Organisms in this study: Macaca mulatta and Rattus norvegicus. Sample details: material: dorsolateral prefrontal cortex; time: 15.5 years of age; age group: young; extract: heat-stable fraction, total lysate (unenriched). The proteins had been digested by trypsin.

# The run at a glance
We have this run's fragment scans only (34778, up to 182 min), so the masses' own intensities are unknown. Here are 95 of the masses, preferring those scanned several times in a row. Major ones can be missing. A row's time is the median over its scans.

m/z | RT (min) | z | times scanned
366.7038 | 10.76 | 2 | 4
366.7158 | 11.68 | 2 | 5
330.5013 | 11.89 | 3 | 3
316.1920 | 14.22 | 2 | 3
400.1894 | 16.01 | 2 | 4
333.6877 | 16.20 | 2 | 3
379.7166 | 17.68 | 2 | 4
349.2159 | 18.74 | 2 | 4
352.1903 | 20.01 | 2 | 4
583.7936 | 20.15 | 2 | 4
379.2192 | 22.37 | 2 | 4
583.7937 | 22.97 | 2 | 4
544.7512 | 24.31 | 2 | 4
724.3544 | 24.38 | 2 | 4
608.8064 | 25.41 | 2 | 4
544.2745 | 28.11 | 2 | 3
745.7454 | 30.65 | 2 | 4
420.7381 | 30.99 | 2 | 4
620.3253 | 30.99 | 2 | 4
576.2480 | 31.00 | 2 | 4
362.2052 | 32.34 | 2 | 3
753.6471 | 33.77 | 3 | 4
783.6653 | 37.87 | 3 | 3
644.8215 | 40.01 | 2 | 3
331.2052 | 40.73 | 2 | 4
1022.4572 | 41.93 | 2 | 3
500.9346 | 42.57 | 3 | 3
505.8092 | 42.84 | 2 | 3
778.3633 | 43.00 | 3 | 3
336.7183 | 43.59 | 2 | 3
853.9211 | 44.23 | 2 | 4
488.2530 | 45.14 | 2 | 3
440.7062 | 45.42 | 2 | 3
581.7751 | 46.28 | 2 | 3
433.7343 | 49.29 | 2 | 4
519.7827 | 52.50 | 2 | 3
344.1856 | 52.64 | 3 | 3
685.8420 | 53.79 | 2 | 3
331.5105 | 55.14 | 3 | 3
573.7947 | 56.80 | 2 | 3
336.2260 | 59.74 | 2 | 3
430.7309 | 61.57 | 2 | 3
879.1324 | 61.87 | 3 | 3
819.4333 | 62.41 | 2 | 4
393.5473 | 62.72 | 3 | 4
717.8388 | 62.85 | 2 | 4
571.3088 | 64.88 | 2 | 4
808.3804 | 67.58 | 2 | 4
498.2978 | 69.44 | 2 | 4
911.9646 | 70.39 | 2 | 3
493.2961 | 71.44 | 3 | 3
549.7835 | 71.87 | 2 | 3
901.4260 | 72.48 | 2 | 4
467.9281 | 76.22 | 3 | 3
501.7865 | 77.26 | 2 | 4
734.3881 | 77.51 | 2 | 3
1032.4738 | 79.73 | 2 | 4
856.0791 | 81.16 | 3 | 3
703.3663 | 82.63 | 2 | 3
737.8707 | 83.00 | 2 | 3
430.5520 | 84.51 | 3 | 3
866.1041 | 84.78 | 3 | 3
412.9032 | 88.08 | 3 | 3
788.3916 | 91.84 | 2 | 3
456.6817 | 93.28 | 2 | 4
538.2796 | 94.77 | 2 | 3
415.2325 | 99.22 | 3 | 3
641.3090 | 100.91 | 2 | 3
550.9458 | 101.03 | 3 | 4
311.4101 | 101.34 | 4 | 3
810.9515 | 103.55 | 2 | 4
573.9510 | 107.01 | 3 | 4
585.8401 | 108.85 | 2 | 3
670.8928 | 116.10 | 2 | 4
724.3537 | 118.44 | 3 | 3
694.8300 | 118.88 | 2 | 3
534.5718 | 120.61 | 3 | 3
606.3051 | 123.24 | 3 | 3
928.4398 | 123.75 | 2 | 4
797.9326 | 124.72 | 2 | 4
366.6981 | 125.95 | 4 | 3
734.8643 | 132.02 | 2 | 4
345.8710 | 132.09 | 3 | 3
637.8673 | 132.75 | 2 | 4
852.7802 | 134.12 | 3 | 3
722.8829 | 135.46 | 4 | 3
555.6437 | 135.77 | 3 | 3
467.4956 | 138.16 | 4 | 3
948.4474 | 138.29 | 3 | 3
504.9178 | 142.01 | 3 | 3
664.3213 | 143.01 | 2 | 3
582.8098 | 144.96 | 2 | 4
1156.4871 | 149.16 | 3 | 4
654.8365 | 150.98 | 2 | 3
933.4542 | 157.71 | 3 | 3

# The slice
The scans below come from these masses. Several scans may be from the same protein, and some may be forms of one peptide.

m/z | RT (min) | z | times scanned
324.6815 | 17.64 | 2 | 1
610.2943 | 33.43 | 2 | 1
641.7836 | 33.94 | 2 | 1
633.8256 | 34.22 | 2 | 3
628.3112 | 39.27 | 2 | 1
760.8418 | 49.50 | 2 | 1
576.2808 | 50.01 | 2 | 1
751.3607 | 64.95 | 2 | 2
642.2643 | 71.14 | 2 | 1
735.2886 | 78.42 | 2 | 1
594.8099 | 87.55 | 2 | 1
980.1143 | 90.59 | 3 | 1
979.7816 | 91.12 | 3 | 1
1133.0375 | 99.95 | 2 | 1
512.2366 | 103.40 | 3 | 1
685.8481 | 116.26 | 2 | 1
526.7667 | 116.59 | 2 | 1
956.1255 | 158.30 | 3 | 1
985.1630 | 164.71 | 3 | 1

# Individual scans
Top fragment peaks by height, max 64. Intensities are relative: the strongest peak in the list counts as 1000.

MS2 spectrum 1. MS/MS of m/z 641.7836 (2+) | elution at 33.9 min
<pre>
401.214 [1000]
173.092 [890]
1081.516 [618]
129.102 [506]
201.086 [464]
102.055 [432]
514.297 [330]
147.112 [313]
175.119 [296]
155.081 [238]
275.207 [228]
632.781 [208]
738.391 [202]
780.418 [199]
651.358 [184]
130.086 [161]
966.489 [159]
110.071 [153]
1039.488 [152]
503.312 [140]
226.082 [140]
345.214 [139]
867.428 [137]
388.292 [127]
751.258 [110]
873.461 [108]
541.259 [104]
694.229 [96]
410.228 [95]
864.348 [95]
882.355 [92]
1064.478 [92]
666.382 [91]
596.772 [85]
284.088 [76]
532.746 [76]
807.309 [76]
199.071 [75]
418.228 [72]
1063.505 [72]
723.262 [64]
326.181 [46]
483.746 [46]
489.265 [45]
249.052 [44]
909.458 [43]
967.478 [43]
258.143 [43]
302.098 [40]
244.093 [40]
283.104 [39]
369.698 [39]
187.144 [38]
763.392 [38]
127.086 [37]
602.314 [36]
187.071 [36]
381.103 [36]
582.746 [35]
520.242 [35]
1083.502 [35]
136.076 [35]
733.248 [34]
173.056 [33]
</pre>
Proposed peptides: {"ENGDESHLPER": 0.99}
Protein: Secretogranin-2 (SCG2, F6ZTY9)
Fragment ions: a1 102.06 | Imm-H 110.07 | y1 175.12 | b2-H2O 226.08 | b2 244.09 | b3-H2O 283.10 | b3-NH3 284.09 | internal-GDE 302.10 | y5^2 326.18 | y6^2 369.70 | y3 401.21 | y4 514.30 | y9^2 520.24 | prec-H2O^2 632.78 | y5 651.36 | y6 738.39 | b7-H2O 751.26 | b8-H2O 864.35 | y7 867.43 | b8 882.36 | y9 1039.49
Probably mixed in: AEDGENYDIKK, 2+, precursor 641.30. Ions: y1 147.11 | b2 201.09 | y2 275.21 | y3 388.29 | y5 666.38 | y6 780.42 | y8 966.49 | y9 1081.52

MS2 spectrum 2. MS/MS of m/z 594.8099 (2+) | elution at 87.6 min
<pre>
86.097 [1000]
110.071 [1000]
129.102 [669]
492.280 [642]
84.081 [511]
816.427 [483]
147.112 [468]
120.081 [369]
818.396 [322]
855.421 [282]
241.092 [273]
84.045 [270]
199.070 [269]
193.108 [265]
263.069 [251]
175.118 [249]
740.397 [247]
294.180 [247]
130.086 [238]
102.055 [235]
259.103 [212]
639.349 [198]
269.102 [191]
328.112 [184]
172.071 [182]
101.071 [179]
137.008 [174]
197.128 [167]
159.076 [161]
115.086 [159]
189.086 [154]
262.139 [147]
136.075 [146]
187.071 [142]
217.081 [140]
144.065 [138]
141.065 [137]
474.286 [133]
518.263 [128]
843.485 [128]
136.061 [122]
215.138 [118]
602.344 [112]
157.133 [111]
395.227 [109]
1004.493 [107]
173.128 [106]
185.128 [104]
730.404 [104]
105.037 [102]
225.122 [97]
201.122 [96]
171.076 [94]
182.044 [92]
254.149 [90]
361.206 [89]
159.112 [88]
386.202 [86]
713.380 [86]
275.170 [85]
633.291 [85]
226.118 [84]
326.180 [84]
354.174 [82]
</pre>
Proposed peptides: {"DTQ[Deamidated]LQQIVDK": 0.99}
Protein: Calcineurin subunit B type 1 (Ppp3r1, P63100, Rattus norvegicus)
Fragment ions: Imm-Q-NH3 84.05 | Imm-K-NH3 84.08 | Imm-L/I 86.10 | Imm-Q 101.07 | y1-H2O 129.10 | y1-NH3 130.09 | y1 147.11 | a2 189.09 | b2-H2O 199.07 | b2 217.08 | y2 262.14 | b3-H2O 328.11 | y3 361.21 | y4 474.29 | y5 602.34 | y6-NH3 713.38 | y6 730.40 | y7 843.49

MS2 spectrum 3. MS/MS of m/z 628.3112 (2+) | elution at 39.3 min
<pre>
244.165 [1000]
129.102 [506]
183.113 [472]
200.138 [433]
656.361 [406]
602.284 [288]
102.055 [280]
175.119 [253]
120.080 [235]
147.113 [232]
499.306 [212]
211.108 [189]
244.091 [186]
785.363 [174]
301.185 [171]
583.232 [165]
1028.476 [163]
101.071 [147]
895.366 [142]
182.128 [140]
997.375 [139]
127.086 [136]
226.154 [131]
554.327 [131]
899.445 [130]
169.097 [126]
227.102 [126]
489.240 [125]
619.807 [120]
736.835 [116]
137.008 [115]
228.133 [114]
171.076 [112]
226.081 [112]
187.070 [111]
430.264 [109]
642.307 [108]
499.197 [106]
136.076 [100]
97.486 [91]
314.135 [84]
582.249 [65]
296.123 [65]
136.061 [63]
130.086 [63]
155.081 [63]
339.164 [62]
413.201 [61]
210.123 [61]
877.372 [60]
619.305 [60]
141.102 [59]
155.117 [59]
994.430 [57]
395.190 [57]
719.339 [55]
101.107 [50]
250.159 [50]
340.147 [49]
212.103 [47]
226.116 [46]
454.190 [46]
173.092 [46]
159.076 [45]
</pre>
Proposed peptides: {"QVENEPQ[Deamidated]SVPK": 0.98}
Protein: Secretogranin-2 (SCG2, F6ZTY9)
Fragment ions: a1 101.07 | Imm-K 101.11 | Imm-E 102.06 | y1-H2O 129.10 | y1-NH3 130.09 | y1 147.11 | a2 200.14 | b2-H2O 210.12 | b2-NH3 211.11 | internal-EN-H2O 226.08 | y2-H2O 226.15 | internal-EP 227.10 | b2 228.13 | internal-EN 244.09 | y2 244.17 | internal-PQ[Deamidated]S-H2O 296.12 | internal-PQ[Deamidated]S 314.14 | b3-H2O 339.16 | b3-NH3 340.15 | internal-PQ[Deamidated]SV 413.20 | y4 430.26 | b4-NH3 454.19 | b5-H2O 582.25 | b5-NH3 583.23 | prec-H2O^2 619.31 | prec-NH3^2 619.81 | y6 656.36 | b8-H2O 895.37 | y8 899.45 | b9-H2O 994.43 | y9 1028.48

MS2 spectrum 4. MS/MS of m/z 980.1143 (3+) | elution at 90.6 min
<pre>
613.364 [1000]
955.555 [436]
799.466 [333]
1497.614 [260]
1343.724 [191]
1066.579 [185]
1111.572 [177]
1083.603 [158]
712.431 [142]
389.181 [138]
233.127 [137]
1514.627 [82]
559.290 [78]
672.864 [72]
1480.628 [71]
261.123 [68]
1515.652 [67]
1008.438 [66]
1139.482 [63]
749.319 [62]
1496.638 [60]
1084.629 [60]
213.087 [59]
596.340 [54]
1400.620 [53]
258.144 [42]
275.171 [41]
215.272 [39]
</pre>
Proposed peptides: {"QQAHKEESS[Phospho]PDYNPYQGVSVPLQQK selected as M+1": 0.70, "QQAHKEES[Phospho]SPDYNPYQGVSVPLQQK selected as M+1": 0.20, "something unlisted": 0.10}
Protein: Secretogranin-2 (SCG2, F6ZTY9)
Fragment ions, taking the likeliest candidate: internal-PD 213.09 | internal-PY-CO 233.13 | y2-NH3 258.14 | internal-PY 261.12 | y2 275.17 | internal-PYQ 389.18 | y5-NH3 596.34 | y5 613.36 | y6 712.43 | y7 799.47 | y9 955.56 | y10-NH3 1066.58 | y10 1083.60 | y12 1343.72 | b13-H3PO4 1496.64

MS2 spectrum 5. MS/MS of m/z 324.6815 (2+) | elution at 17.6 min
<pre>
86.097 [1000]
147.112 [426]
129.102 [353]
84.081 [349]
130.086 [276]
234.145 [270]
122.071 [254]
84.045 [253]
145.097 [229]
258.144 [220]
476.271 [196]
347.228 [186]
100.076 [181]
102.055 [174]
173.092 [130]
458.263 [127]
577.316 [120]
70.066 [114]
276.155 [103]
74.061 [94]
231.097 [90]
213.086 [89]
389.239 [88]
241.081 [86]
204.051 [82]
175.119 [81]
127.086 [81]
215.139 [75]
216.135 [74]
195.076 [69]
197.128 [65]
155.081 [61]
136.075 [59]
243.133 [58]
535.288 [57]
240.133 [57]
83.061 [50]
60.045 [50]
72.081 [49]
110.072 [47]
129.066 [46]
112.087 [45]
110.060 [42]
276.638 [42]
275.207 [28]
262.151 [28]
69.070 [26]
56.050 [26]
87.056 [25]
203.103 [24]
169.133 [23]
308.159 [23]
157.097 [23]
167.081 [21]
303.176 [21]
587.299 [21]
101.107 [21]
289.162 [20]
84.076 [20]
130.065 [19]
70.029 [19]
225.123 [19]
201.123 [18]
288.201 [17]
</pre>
Proposed peptides: unassigned

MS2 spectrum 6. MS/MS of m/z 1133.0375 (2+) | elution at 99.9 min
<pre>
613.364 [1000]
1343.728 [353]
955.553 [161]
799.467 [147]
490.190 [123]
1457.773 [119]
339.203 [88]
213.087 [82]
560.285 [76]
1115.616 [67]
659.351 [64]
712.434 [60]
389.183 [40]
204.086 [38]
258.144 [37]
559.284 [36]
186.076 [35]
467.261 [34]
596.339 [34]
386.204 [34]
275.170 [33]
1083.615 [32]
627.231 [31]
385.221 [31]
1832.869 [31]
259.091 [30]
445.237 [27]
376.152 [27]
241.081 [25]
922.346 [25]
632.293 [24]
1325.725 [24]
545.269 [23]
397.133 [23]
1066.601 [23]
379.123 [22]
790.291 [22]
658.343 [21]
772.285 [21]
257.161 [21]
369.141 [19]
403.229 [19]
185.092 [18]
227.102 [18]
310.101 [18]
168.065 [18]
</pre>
Proposed peptides: {"EESSPDYNPYQGVSVPLQQK": 0.99}
Protein: Secretogranin-2 (SCG2, F6ZTY9)
Fragment ions: internal-SP 185.09 | internal-PD 213.09 | b2-H2O 241.08 | y2-H2O 257.16 | y2-NH3 258.14 | b2 259.09 | y2 275.17 | internal-PLQ 339.20 | internal-PDY 376.15 | y3-H2O 385.22 | y3-NH3 386.20 | internal-PYQ 389.18 | y3 403.23 | internal-PLQQ 467.26 | internal-PDYN 490.19 | internal-PYQGV 545.27 | y5-NH3 596.34 | y5 613.36 | b6-H2O 627.23 | y6 712.43 | b7-H2O 790.29 | y7 799.47 | b8 922.35 | y9 955.55 | y10 1083.62 | y12-H2O 1325.73 | y12 1343.73 | y13 1457.77

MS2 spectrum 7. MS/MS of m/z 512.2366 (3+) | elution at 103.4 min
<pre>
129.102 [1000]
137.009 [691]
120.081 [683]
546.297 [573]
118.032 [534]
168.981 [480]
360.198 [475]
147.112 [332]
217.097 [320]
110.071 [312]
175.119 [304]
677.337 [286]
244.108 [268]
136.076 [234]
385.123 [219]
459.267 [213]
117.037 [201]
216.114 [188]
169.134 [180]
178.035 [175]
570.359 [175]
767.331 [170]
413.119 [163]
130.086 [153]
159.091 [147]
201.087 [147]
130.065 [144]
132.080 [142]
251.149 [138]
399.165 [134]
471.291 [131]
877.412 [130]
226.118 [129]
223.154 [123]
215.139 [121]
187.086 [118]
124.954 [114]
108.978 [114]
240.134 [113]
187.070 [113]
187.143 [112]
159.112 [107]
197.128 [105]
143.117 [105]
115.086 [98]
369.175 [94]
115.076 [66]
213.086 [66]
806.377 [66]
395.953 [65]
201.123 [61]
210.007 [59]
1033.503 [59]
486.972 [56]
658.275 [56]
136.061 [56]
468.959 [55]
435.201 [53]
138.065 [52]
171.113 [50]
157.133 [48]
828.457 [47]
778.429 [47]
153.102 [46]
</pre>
Proposed peptides: no confident match

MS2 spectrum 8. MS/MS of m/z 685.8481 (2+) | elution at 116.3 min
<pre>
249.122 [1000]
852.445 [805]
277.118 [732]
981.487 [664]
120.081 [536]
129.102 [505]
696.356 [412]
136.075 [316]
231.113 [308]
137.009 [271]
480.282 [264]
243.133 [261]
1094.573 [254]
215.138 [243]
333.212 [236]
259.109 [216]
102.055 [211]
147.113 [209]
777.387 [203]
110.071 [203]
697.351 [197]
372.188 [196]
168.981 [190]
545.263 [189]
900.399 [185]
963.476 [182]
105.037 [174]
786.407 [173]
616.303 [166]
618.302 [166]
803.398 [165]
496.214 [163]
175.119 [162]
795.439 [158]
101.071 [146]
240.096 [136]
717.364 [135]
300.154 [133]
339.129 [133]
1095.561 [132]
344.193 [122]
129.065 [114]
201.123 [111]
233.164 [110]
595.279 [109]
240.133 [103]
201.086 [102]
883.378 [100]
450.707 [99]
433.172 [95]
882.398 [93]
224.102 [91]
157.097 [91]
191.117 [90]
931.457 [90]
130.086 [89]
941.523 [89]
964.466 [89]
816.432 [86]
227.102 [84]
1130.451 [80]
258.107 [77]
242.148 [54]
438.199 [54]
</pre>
Proposed peptides: {"EFIEGVSQ[Deamidated]FSVK": 0.98}
Protein: Calcineurin subunit B type 1 (Ppp3r1, P63100, Rattus norvegicus)
Fragment ions: a1 102.06 | Imm-F 120.08 | y1-H2O 129.10 | y1-NH3 130.09 | y1 147.11 | internal-GV 157.10 | internal-IE-CO 215.14 | internal-IE 243.13 | a2 249.12 | b2-H2O 259.11 | b2 277.12 | internal-IEG 300.15 | y3 333.21 | b3-H2O 372.19 | y4 480.28 | y6 696.36 | y8 852.45 | y9-H2O 963.48 | y9-NH3 964.47 | y9 981.49 | y10 1094.57

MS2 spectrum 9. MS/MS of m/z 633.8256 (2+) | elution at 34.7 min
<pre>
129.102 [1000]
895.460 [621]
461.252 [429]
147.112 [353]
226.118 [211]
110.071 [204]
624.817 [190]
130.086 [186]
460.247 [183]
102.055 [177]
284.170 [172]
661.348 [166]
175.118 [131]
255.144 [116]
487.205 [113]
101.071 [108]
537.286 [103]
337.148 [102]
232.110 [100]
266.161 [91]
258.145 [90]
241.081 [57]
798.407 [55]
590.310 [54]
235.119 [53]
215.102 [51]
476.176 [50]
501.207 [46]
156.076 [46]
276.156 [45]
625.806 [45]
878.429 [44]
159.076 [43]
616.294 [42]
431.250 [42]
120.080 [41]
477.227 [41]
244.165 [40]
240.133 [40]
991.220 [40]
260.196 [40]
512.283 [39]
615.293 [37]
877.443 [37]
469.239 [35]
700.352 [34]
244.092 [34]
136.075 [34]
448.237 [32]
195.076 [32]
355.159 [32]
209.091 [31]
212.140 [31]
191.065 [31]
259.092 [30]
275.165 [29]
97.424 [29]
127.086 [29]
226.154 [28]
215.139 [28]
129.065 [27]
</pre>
Proposed peptides: {"ENKPHALNSEK": 0.99}
Protein: Secretogranin-2 (SCG2, F6ZTY9)
Fragment ions: a1 102.06 | Imm-H 110.07 | y1-H2O 129.10 | y1-NH3 130.09 | y1 147.11 | b2 244.09 | y2-H2O 258.15 | y2 276.16 | b3-NH3 355.16 | y8^2 448.24 | b4 469.24 | y4 477.23 | y9^2 512.28 | y5 590.31 | prec-H2O^2 624.82 | y6 661.35 | y7 798.41 | y8-H2O 877.44 | y8-NH3 878.43 | y8 895.46

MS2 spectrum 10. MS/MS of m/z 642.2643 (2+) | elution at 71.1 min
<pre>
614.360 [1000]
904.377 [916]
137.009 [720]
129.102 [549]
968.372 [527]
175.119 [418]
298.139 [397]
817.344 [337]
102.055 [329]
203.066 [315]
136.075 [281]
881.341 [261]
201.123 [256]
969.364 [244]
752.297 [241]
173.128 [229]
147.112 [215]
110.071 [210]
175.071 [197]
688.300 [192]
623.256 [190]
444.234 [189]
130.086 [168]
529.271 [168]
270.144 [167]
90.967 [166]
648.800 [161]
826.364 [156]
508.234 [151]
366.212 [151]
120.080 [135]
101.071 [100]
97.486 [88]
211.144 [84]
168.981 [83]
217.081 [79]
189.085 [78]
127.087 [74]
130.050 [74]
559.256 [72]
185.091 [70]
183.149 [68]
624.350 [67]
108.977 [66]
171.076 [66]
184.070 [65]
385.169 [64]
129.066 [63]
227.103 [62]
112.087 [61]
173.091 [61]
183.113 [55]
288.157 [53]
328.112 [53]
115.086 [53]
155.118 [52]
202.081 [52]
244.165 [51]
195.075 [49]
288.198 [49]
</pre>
Proposed peptides: {"DSLSEEDWM[Oxidation]R": 0.98}
Protein: Secretogranin-2 (SCG2, F6ZTY9)
Fragment ions: Imm-E 102.06 | Imm-R-NH3 112.09 | a2 175.07 | y1 175.12 | b2 203.07 | a3 288.16 | b3-H2O 298.14 | b4-H2O 385.17 | y3-CH4SO 444.23 | y3 508.23 | y4-CH4SO 559.26 | y4 623.26 | y5-CH4SO 688.30 | y5 752.30 | y6-CH4SO 817.34 | y6 881.34 | y7-CH4SO 904.38 | y7 968.37

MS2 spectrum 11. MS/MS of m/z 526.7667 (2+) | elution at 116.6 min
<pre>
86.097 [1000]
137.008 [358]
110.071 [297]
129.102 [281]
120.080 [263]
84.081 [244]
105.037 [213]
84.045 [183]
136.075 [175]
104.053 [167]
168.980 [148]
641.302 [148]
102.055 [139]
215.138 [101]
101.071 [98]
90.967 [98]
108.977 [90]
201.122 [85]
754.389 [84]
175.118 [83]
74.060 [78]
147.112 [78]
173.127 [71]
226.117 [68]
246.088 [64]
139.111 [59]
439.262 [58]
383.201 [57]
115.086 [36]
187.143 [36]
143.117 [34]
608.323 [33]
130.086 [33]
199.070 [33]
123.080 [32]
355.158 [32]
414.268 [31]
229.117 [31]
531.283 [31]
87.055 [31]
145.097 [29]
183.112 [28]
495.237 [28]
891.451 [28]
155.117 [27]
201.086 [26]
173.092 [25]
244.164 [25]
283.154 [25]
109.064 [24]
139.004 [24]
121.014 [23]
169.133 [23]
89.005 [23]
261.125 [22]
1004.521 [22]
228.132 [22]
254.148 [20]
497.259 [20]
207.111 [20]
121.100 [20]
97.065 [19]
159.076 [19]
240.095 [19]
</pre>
Proposed peptides: none found

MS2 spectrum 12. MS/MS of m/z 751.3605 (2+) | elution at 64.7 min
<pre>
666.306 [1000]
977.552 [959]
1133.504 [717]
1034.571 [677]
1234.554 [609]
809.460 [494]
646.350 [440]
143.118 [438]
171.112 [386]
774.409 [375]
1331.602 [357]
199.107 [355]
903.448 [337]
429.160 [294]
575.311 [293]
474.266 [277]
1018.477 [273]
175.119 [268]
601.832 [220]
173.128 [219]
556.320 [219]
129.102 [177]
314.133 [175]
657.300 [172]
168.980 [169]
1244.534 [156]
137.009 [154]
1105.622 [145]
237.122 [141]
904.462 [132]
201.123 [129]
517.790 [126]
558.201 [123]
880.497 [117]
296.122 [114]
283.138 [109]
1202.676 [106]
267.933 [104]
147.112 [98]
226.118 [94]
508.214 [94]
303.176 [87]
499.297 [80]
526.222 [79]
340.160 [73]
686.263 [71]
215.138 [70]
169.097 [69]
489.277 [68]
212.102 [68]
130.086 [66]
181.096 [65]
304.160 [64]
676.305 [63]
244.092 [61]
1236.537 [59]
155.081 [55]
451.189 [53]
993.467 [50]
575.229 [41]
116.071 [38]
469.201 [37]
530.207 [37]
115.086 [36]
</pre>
Proposed peptides: unidentified

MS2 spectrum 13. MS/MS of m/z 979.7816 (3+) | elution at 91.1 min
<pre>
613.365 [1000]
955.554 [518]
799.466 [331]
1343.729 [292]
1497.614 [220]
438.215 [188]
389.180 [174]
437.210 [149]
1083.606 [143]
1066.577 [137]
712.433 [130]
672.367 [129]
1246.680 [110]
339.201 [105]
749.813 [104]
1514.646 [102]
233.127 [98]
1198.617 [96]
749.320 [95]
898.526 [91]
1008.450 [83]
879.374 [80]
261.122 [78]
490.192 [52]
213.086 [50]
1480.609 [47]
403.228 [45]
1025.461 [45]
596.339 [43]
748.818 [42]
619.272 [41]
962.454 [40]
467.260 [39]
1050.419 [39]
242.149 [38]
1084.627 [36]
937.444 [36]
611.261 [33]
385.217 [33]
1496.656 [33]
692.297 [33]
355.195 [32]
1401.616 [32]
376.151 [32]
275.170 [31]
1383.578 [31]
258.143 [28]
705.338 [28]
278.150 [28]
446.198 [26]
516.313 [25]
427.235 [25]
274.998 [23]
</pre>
Against scan 6, the neutral mass is about 672.26 Da heavier. The peaks in common include that scan's y2, y3, y5, y6, y7, y9, y10 and y12.
Proposed peptides: {"QQAHKEESS[Phospho]PDYNPYQGVSVPLQQK": 0.60, "QQAHKEES[Phospho]SPDYNPYQGVSVPLQQK": 0.20, "QQAHKEESSPDY[Phospho]NPYQGVSVPLQQK": 0.10}
Protein: Secretogranin-2 (SCG2, F6ZTY9)
Fragment ions, taking the likeliest candidate: internal-PD 213.09 | internal-PY-CO 233.13 | internal-LQ 242.15 | y2-NH3 258.14 | internal-PY 261.12 | y2 275.17 | internal-PLQ 339.20 | internal-PDY 376.15 | y3-H2O 385.22 | internal-PYQ 389.18 | y3 403.23 | internal-PLQQ 467.26 | internal-PDYN 490.19 | y4 516.31 | y5-NH3 596.34 | y5 613.37 | y12^2 672.37 | y6 712.43 | b13-H3PO4^2 748.82 | y7 799.47 | y8 898.53 | y9 955.55 | y10-NH3 1066.58 | y10 1083.61 | y11 1246.68 | y12 1343.73

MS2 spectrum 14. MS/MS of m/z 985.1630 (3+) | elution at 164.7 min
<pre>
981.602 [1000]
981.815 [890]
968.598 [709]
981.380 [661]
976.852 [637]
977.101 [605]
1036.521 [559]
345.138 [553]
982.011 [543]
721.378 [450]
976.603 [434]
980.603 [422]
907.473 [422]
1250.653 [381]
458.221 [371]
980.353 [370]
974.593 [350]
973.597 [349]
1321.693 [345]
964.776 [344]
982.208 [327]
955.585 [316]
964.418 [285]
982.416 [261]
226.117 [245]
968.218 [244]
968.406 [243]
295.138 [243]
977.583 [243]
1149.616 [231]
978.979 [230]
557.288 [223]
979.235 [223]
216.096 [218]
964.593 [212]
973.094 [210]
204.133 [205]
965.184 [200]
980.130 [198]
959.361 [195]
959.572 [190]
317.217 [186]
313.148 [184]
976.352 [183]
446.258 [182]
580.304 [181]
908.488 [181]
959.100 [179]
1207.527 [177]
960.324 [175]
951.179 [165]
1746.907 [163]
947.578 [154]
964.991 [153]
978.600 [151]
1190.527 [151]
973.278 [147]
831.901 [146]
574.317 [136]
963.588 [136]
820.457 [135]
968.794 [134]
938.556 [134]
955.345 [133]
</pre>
Proposed peptides: {"TNEIVEEQYTPQSLATLESVFQELGK": 0.99}
Protein: Secretogranin-2 (SCG2, F6ZTY9)
Fragment ions: y2 204.13 | b2 216.10 | internal-PQS-H2O 295.14 | internal-PQS 313.15 | y3 317.22 | b3 345.14 | y4 446.26 | b4 458.22 | b5 557.29 | y5 574.32 | y6 721.38 | y7 820.46 | y8 907.47 | y9 1036.52 | y10 1149.62 | b10-NH3 1190.53 | b10 1207.53 | y11 1250.65 | y12 1321.69 | y16 1746.91

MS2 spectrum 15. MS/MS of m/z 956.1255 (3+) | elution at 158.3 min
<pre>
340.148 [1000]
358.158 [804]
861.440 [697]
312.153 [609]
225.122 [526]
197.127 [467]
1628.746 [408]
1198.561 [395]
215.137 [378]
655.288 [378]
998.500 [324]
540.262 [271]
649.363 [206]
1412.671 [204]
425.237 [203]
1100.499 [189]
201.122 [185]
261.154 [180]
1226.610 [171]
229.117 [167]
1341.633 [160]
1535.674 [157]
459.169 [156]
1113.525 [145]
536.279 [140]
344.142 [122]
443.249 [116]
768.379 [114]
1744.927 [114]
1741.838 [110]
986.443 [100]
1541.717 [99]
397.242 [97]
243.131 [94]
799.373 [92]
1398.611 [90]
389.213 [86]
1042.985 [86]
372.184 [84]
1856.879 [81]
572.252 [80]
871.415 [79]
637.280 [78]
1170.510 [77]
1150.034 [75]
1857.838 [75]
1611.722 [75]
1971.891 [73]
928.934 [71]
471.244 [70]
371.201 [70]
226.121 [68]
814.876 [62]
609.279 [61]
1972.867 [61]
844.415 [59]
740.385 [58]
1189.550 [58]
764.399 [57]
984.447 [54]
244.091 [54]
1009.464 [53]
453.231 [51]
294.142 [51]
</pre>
Proposed peptides: {"ELDLPVDLDDISEADLDHPDLFQNK": 0.99}
Protein: Secretogranin-2 (SCG2, F6ZTY9)
Fragment ions: internal-PV 197.13 | internal-IS 201.12 | a2 215.14 | b2-H2O 225.12 | internal-LD 229.12 | b2 243.13 | y2 261.15 | internal-PVD 312.15 | b3-H2O 340.15 | internal-DLD 344.14 | b3 358.16 | y3-H2O 371.20 | y3-NH3 372.18 | y3 389.21 | internal-DLPV 425.24 | a4 443.25 | b4-H2O 453.23 | internal-DLDD 459.17 | b4 471.24 | y4 536.28 | internal-PVDLD 540.26 | y5 649.36 | internal-PVDLDD 655.29 | y14^2 814.88 | y7-NH3 844.42 | y7 861.44 | y15^2 871.42 | y16^2 928.93 | y17^2 986.44 | y8 998.50 | y18^2 1042.99 | y19^2 1100.50 | y9 1113.53 | y20^2 1150.03 | y21-H2O^2 1189.55 | y21^2 1198.56 | y10 1226.61 | y11 1341.63 | y12 1412.67 | y13 1541.72 | y14-NH3 1611.72 | y14 1628.75 | y15 1741.84 | y17 1971.89

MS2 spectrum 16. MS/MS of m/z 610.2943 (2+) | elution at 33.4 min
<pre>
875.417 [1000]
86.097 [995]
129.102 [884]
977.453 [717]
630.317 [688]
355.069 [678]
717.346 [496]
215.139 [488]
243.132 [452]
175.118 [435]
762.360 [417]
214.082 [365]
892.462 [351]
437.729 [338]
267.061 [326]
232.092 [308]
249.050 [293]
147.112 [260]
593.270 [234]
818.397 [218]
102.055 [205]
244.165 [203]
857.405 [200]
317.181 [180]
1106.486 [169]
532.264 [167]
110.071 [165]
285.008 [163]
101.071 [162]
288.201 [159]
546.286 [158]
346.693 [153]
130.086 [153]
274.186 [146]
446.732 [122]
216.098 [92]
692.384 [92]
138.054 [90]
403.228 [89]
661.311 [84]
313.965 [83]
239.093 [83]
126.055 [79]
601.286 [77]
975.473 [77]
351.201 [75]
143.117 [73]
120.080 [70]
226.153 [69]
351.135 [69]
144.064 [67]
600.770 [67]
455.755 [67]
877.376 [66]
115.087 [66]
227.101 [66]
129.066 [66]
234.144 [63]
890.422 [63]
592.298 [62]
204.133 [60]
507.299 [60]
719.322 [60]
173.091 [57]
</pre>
Proposed peptides: {"IESQTQ[Deamidated]EEVR": 0.99}
Protein: Secretogranin-2 (SCG2, F6ZTY9)
Fragment ions: Imm-L/I 86.10 | Imm-Q 101.07 | Imm-E 102.06 | y1 175.12 | a2 215.14 | b2 243.13 | y2 274.19 | y3 403.23 | y4 532.26 | prec-H2O^2 601.29 | y5 661.31 | y6 762.36 | y7 890.42 | y8 977.45 | y9 1106.49

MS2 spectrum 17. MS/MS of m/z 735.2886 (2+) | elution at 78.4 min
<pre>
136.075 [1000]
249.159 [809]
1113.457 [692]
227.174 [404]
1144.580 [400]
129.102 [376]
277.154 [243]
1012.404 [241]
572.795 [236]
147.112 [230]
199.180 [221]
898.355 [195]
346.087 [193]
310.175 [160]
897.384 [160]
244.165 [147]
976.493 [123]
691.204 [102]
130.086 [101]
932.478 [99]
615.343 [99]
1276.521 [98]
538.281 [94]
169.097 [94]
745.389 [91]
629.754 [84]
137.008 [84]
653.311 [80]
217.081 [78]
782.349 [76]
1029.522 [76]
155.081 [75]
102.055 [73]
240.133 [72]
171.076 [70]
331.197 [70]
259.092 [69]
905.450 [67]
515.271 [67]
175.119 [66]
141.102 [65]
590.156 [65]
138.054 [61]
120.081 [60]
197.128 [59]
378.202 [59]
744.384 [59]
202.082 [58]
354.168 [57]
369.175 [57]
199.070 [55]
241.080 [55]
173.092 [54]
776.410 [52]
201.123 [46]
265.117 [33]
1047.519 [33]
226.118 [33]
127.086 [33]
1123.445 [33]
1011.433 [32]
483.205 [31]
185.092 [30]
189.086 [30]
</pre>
Proposed peptides: {"LYT[Phospho]DDEDDIYK": 0.80, "LY[Phospho]TDDEDDIYK": 0.15}
Protein: Secretogranin-2 (SCG2, F6ZTY9)
Fragment ions, taking the likeliest candidate: Imm-E 102.06 | y1-H2O 129.10 | y1-NH3 130.09 | Imm-Y 136.08 | y1 147.11 | a2 249.16 | b2 277.15 | y2 310.18 | y4 538.28 | y10-H3PO4^2 629.75 | y5 653.31 | y6 782.35 | y7 897.38 | y8 1012.40

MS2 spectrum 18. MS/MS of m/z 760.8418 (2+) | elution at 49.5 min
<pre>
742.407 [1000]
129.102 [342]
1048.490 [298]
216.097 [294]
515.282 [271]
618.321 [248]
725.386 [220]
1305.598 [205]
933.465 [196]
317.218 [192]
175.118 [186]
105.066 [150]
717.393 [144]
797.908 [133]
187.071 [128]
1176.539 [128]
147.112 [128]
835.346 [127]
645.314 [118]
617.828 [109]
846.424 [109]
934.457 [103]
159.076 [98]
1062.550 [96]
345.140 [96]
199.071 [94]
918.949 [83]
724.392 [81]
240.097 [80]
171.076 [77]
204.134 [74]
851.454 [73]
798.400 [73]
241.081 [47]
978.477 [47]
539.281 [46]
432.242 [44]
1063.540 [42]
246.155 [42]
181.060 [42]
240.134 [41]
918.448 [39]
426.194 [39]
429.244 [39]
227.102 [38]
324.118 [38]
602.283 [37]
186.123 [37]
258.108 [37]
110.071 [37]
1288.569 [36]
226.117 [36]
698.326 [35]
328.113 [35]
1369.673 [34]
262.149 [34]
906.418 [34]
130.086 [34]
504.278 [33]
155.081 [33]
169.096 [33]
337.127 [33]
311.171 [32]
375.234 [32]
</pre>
Proposed peptides: {"SQEQDSEVNELSR": 0.99}
Protein: E3 ligase CCCH-type zinc finger domain-containing protein (EGK_13101, G7NPH6)
Fragment ions: y1 175.12 | b2-NH3 199.07 | b2 216.10 | y2 262.15 | b3-NH3 328.11 | b3 345.14 | y3 375.23 | y4 504.28 | y5 618.32 | y6 717.39 | y7 846.42 | y8 933.47 | y9 1048.49 | y10 1176.54 | y11-NH3 1288.57 | y11 1305.60

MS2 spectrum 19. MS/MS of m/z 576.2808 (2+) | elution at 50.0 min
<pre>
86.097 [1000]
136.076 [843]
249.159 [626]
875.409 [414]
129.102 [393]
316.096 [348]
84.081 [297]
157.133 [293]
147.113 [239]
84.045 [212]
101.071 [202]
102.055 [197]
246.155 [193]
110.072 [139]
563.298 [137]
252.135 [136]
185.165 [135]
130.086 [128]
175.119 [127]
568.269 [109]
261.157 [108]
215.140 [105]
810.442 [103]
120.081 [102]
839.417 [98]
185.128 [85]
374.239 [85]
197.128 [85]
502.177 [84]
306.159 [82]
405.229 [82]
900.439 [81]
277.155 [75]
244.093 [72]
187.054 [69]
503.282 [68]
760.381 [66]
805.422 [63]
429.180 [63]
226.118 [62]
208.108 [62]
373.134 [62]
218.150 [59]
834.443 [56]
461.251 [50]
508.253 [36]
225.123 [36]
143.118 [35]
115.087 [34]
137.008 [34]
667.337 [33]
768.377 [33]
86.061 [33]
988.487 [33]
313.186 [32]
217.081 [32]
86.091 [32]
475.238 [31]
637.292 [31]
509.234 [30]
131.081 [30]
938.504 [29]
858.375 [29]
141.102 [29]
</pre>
Proposed peptides: {"YIDQEELNK": 0.99}
Protein: Heat shock protein 90 alpha family class B member 1 (SLC29A1, A0A5F8AEU4) (or a close relative)
Fragment ions: Imm-E-H2O 84.05 | Imm-K-NH3 84.08 | Imm-L/I 86.10 | Imm-Q 101.07 | Imm-E 102.06 | y1-H2O 129.10 | y1-NH3 130.09 | Imm-Y 136.08 | y1 147.11 | internal-DQ 244.09 | a2 249.16 | y2 261.16 | b2 277.16 | internal-DQE 373.13 | y3 374.24 | internal-DQEE 502.18 | y4 503.28 | y6 760.38 | y7-NH3 858.38 | y7 875.41 | y8 988.49

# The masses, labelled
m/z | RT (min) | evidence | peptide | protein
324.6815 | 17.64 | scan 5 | unlabelled | -
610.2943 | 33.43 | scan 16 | IESQTQ[Deamidated]EEVR | SCG2
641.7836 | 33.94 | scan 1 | ENGDESHLPER | SCG2
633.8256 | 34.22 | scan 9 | ENKPHALNSEK | SCG2
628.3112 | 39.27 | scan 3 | QVENEPQ[Deamidated]SVPK | SCG2
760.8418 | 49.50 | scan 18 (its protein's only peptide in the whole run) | SQEQDSEVNELSR | E3 ligase CCCH-type zinc finger domain-containing protein (G7NPH6) (rests on one peptide)
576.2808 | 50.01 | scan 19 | YIDQEELNK | SLC29A1 (or a close relative)
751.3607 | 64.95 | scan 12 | unlabelled | -
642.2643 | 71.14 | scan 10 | DSLSEEDWM[Oxidation]R | SCG2
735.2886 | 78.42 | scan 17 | LYT[Phospho]DDEDDIYK (site uncertain) | SCG2
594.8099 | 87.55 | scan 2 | DTQ[Deamidated]LQQIVDK | Ppp3r1
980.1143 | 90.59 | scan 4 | QQAHKEESS[Phospho]PDYNPYQGVSVPLQQK selected as M+1 (site uncertain) | SCG2
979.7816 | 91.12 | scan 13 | QQAHKEESS[Phospho]PDYNPYQGVSVPLQQK (site uncertain) | SCG2
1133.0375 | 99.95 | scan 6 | EESSPDYNPYQGVSVPLQQK | SCG2
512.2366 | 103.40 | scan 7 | unlabelled | -
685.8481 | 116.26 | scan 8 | EFIEGVSQ[Deamidated]FSVK | Ppp3r1
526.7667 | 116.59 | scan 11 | unlabelled | -
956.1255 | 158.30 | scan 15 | ELDLPVDLDDISEADLDHPDLFQNK | SCG2
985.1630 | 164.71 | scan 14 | TNEIVEEQYTPQSLATLESVFQELGK | SCG2

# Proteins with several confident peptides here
- Scans 1, 3, 4, 6, 9, 10, 13, 14, 15, 16 and 17: 10 peptides of Secretogranin-2 (SCG2, F6ZTY9). These scans cover residues 67-112, 120-141, 182-207, 225-235, 257-266 and 384-408 of its 617 residues.
- Scans 2 and 8: 2 peptides of Calcineurin subunit B type 1 (Ppp3r1, P63100, Rattus norvegicus). These scans cover residues 74-85 and 126-135 of its 170 residues.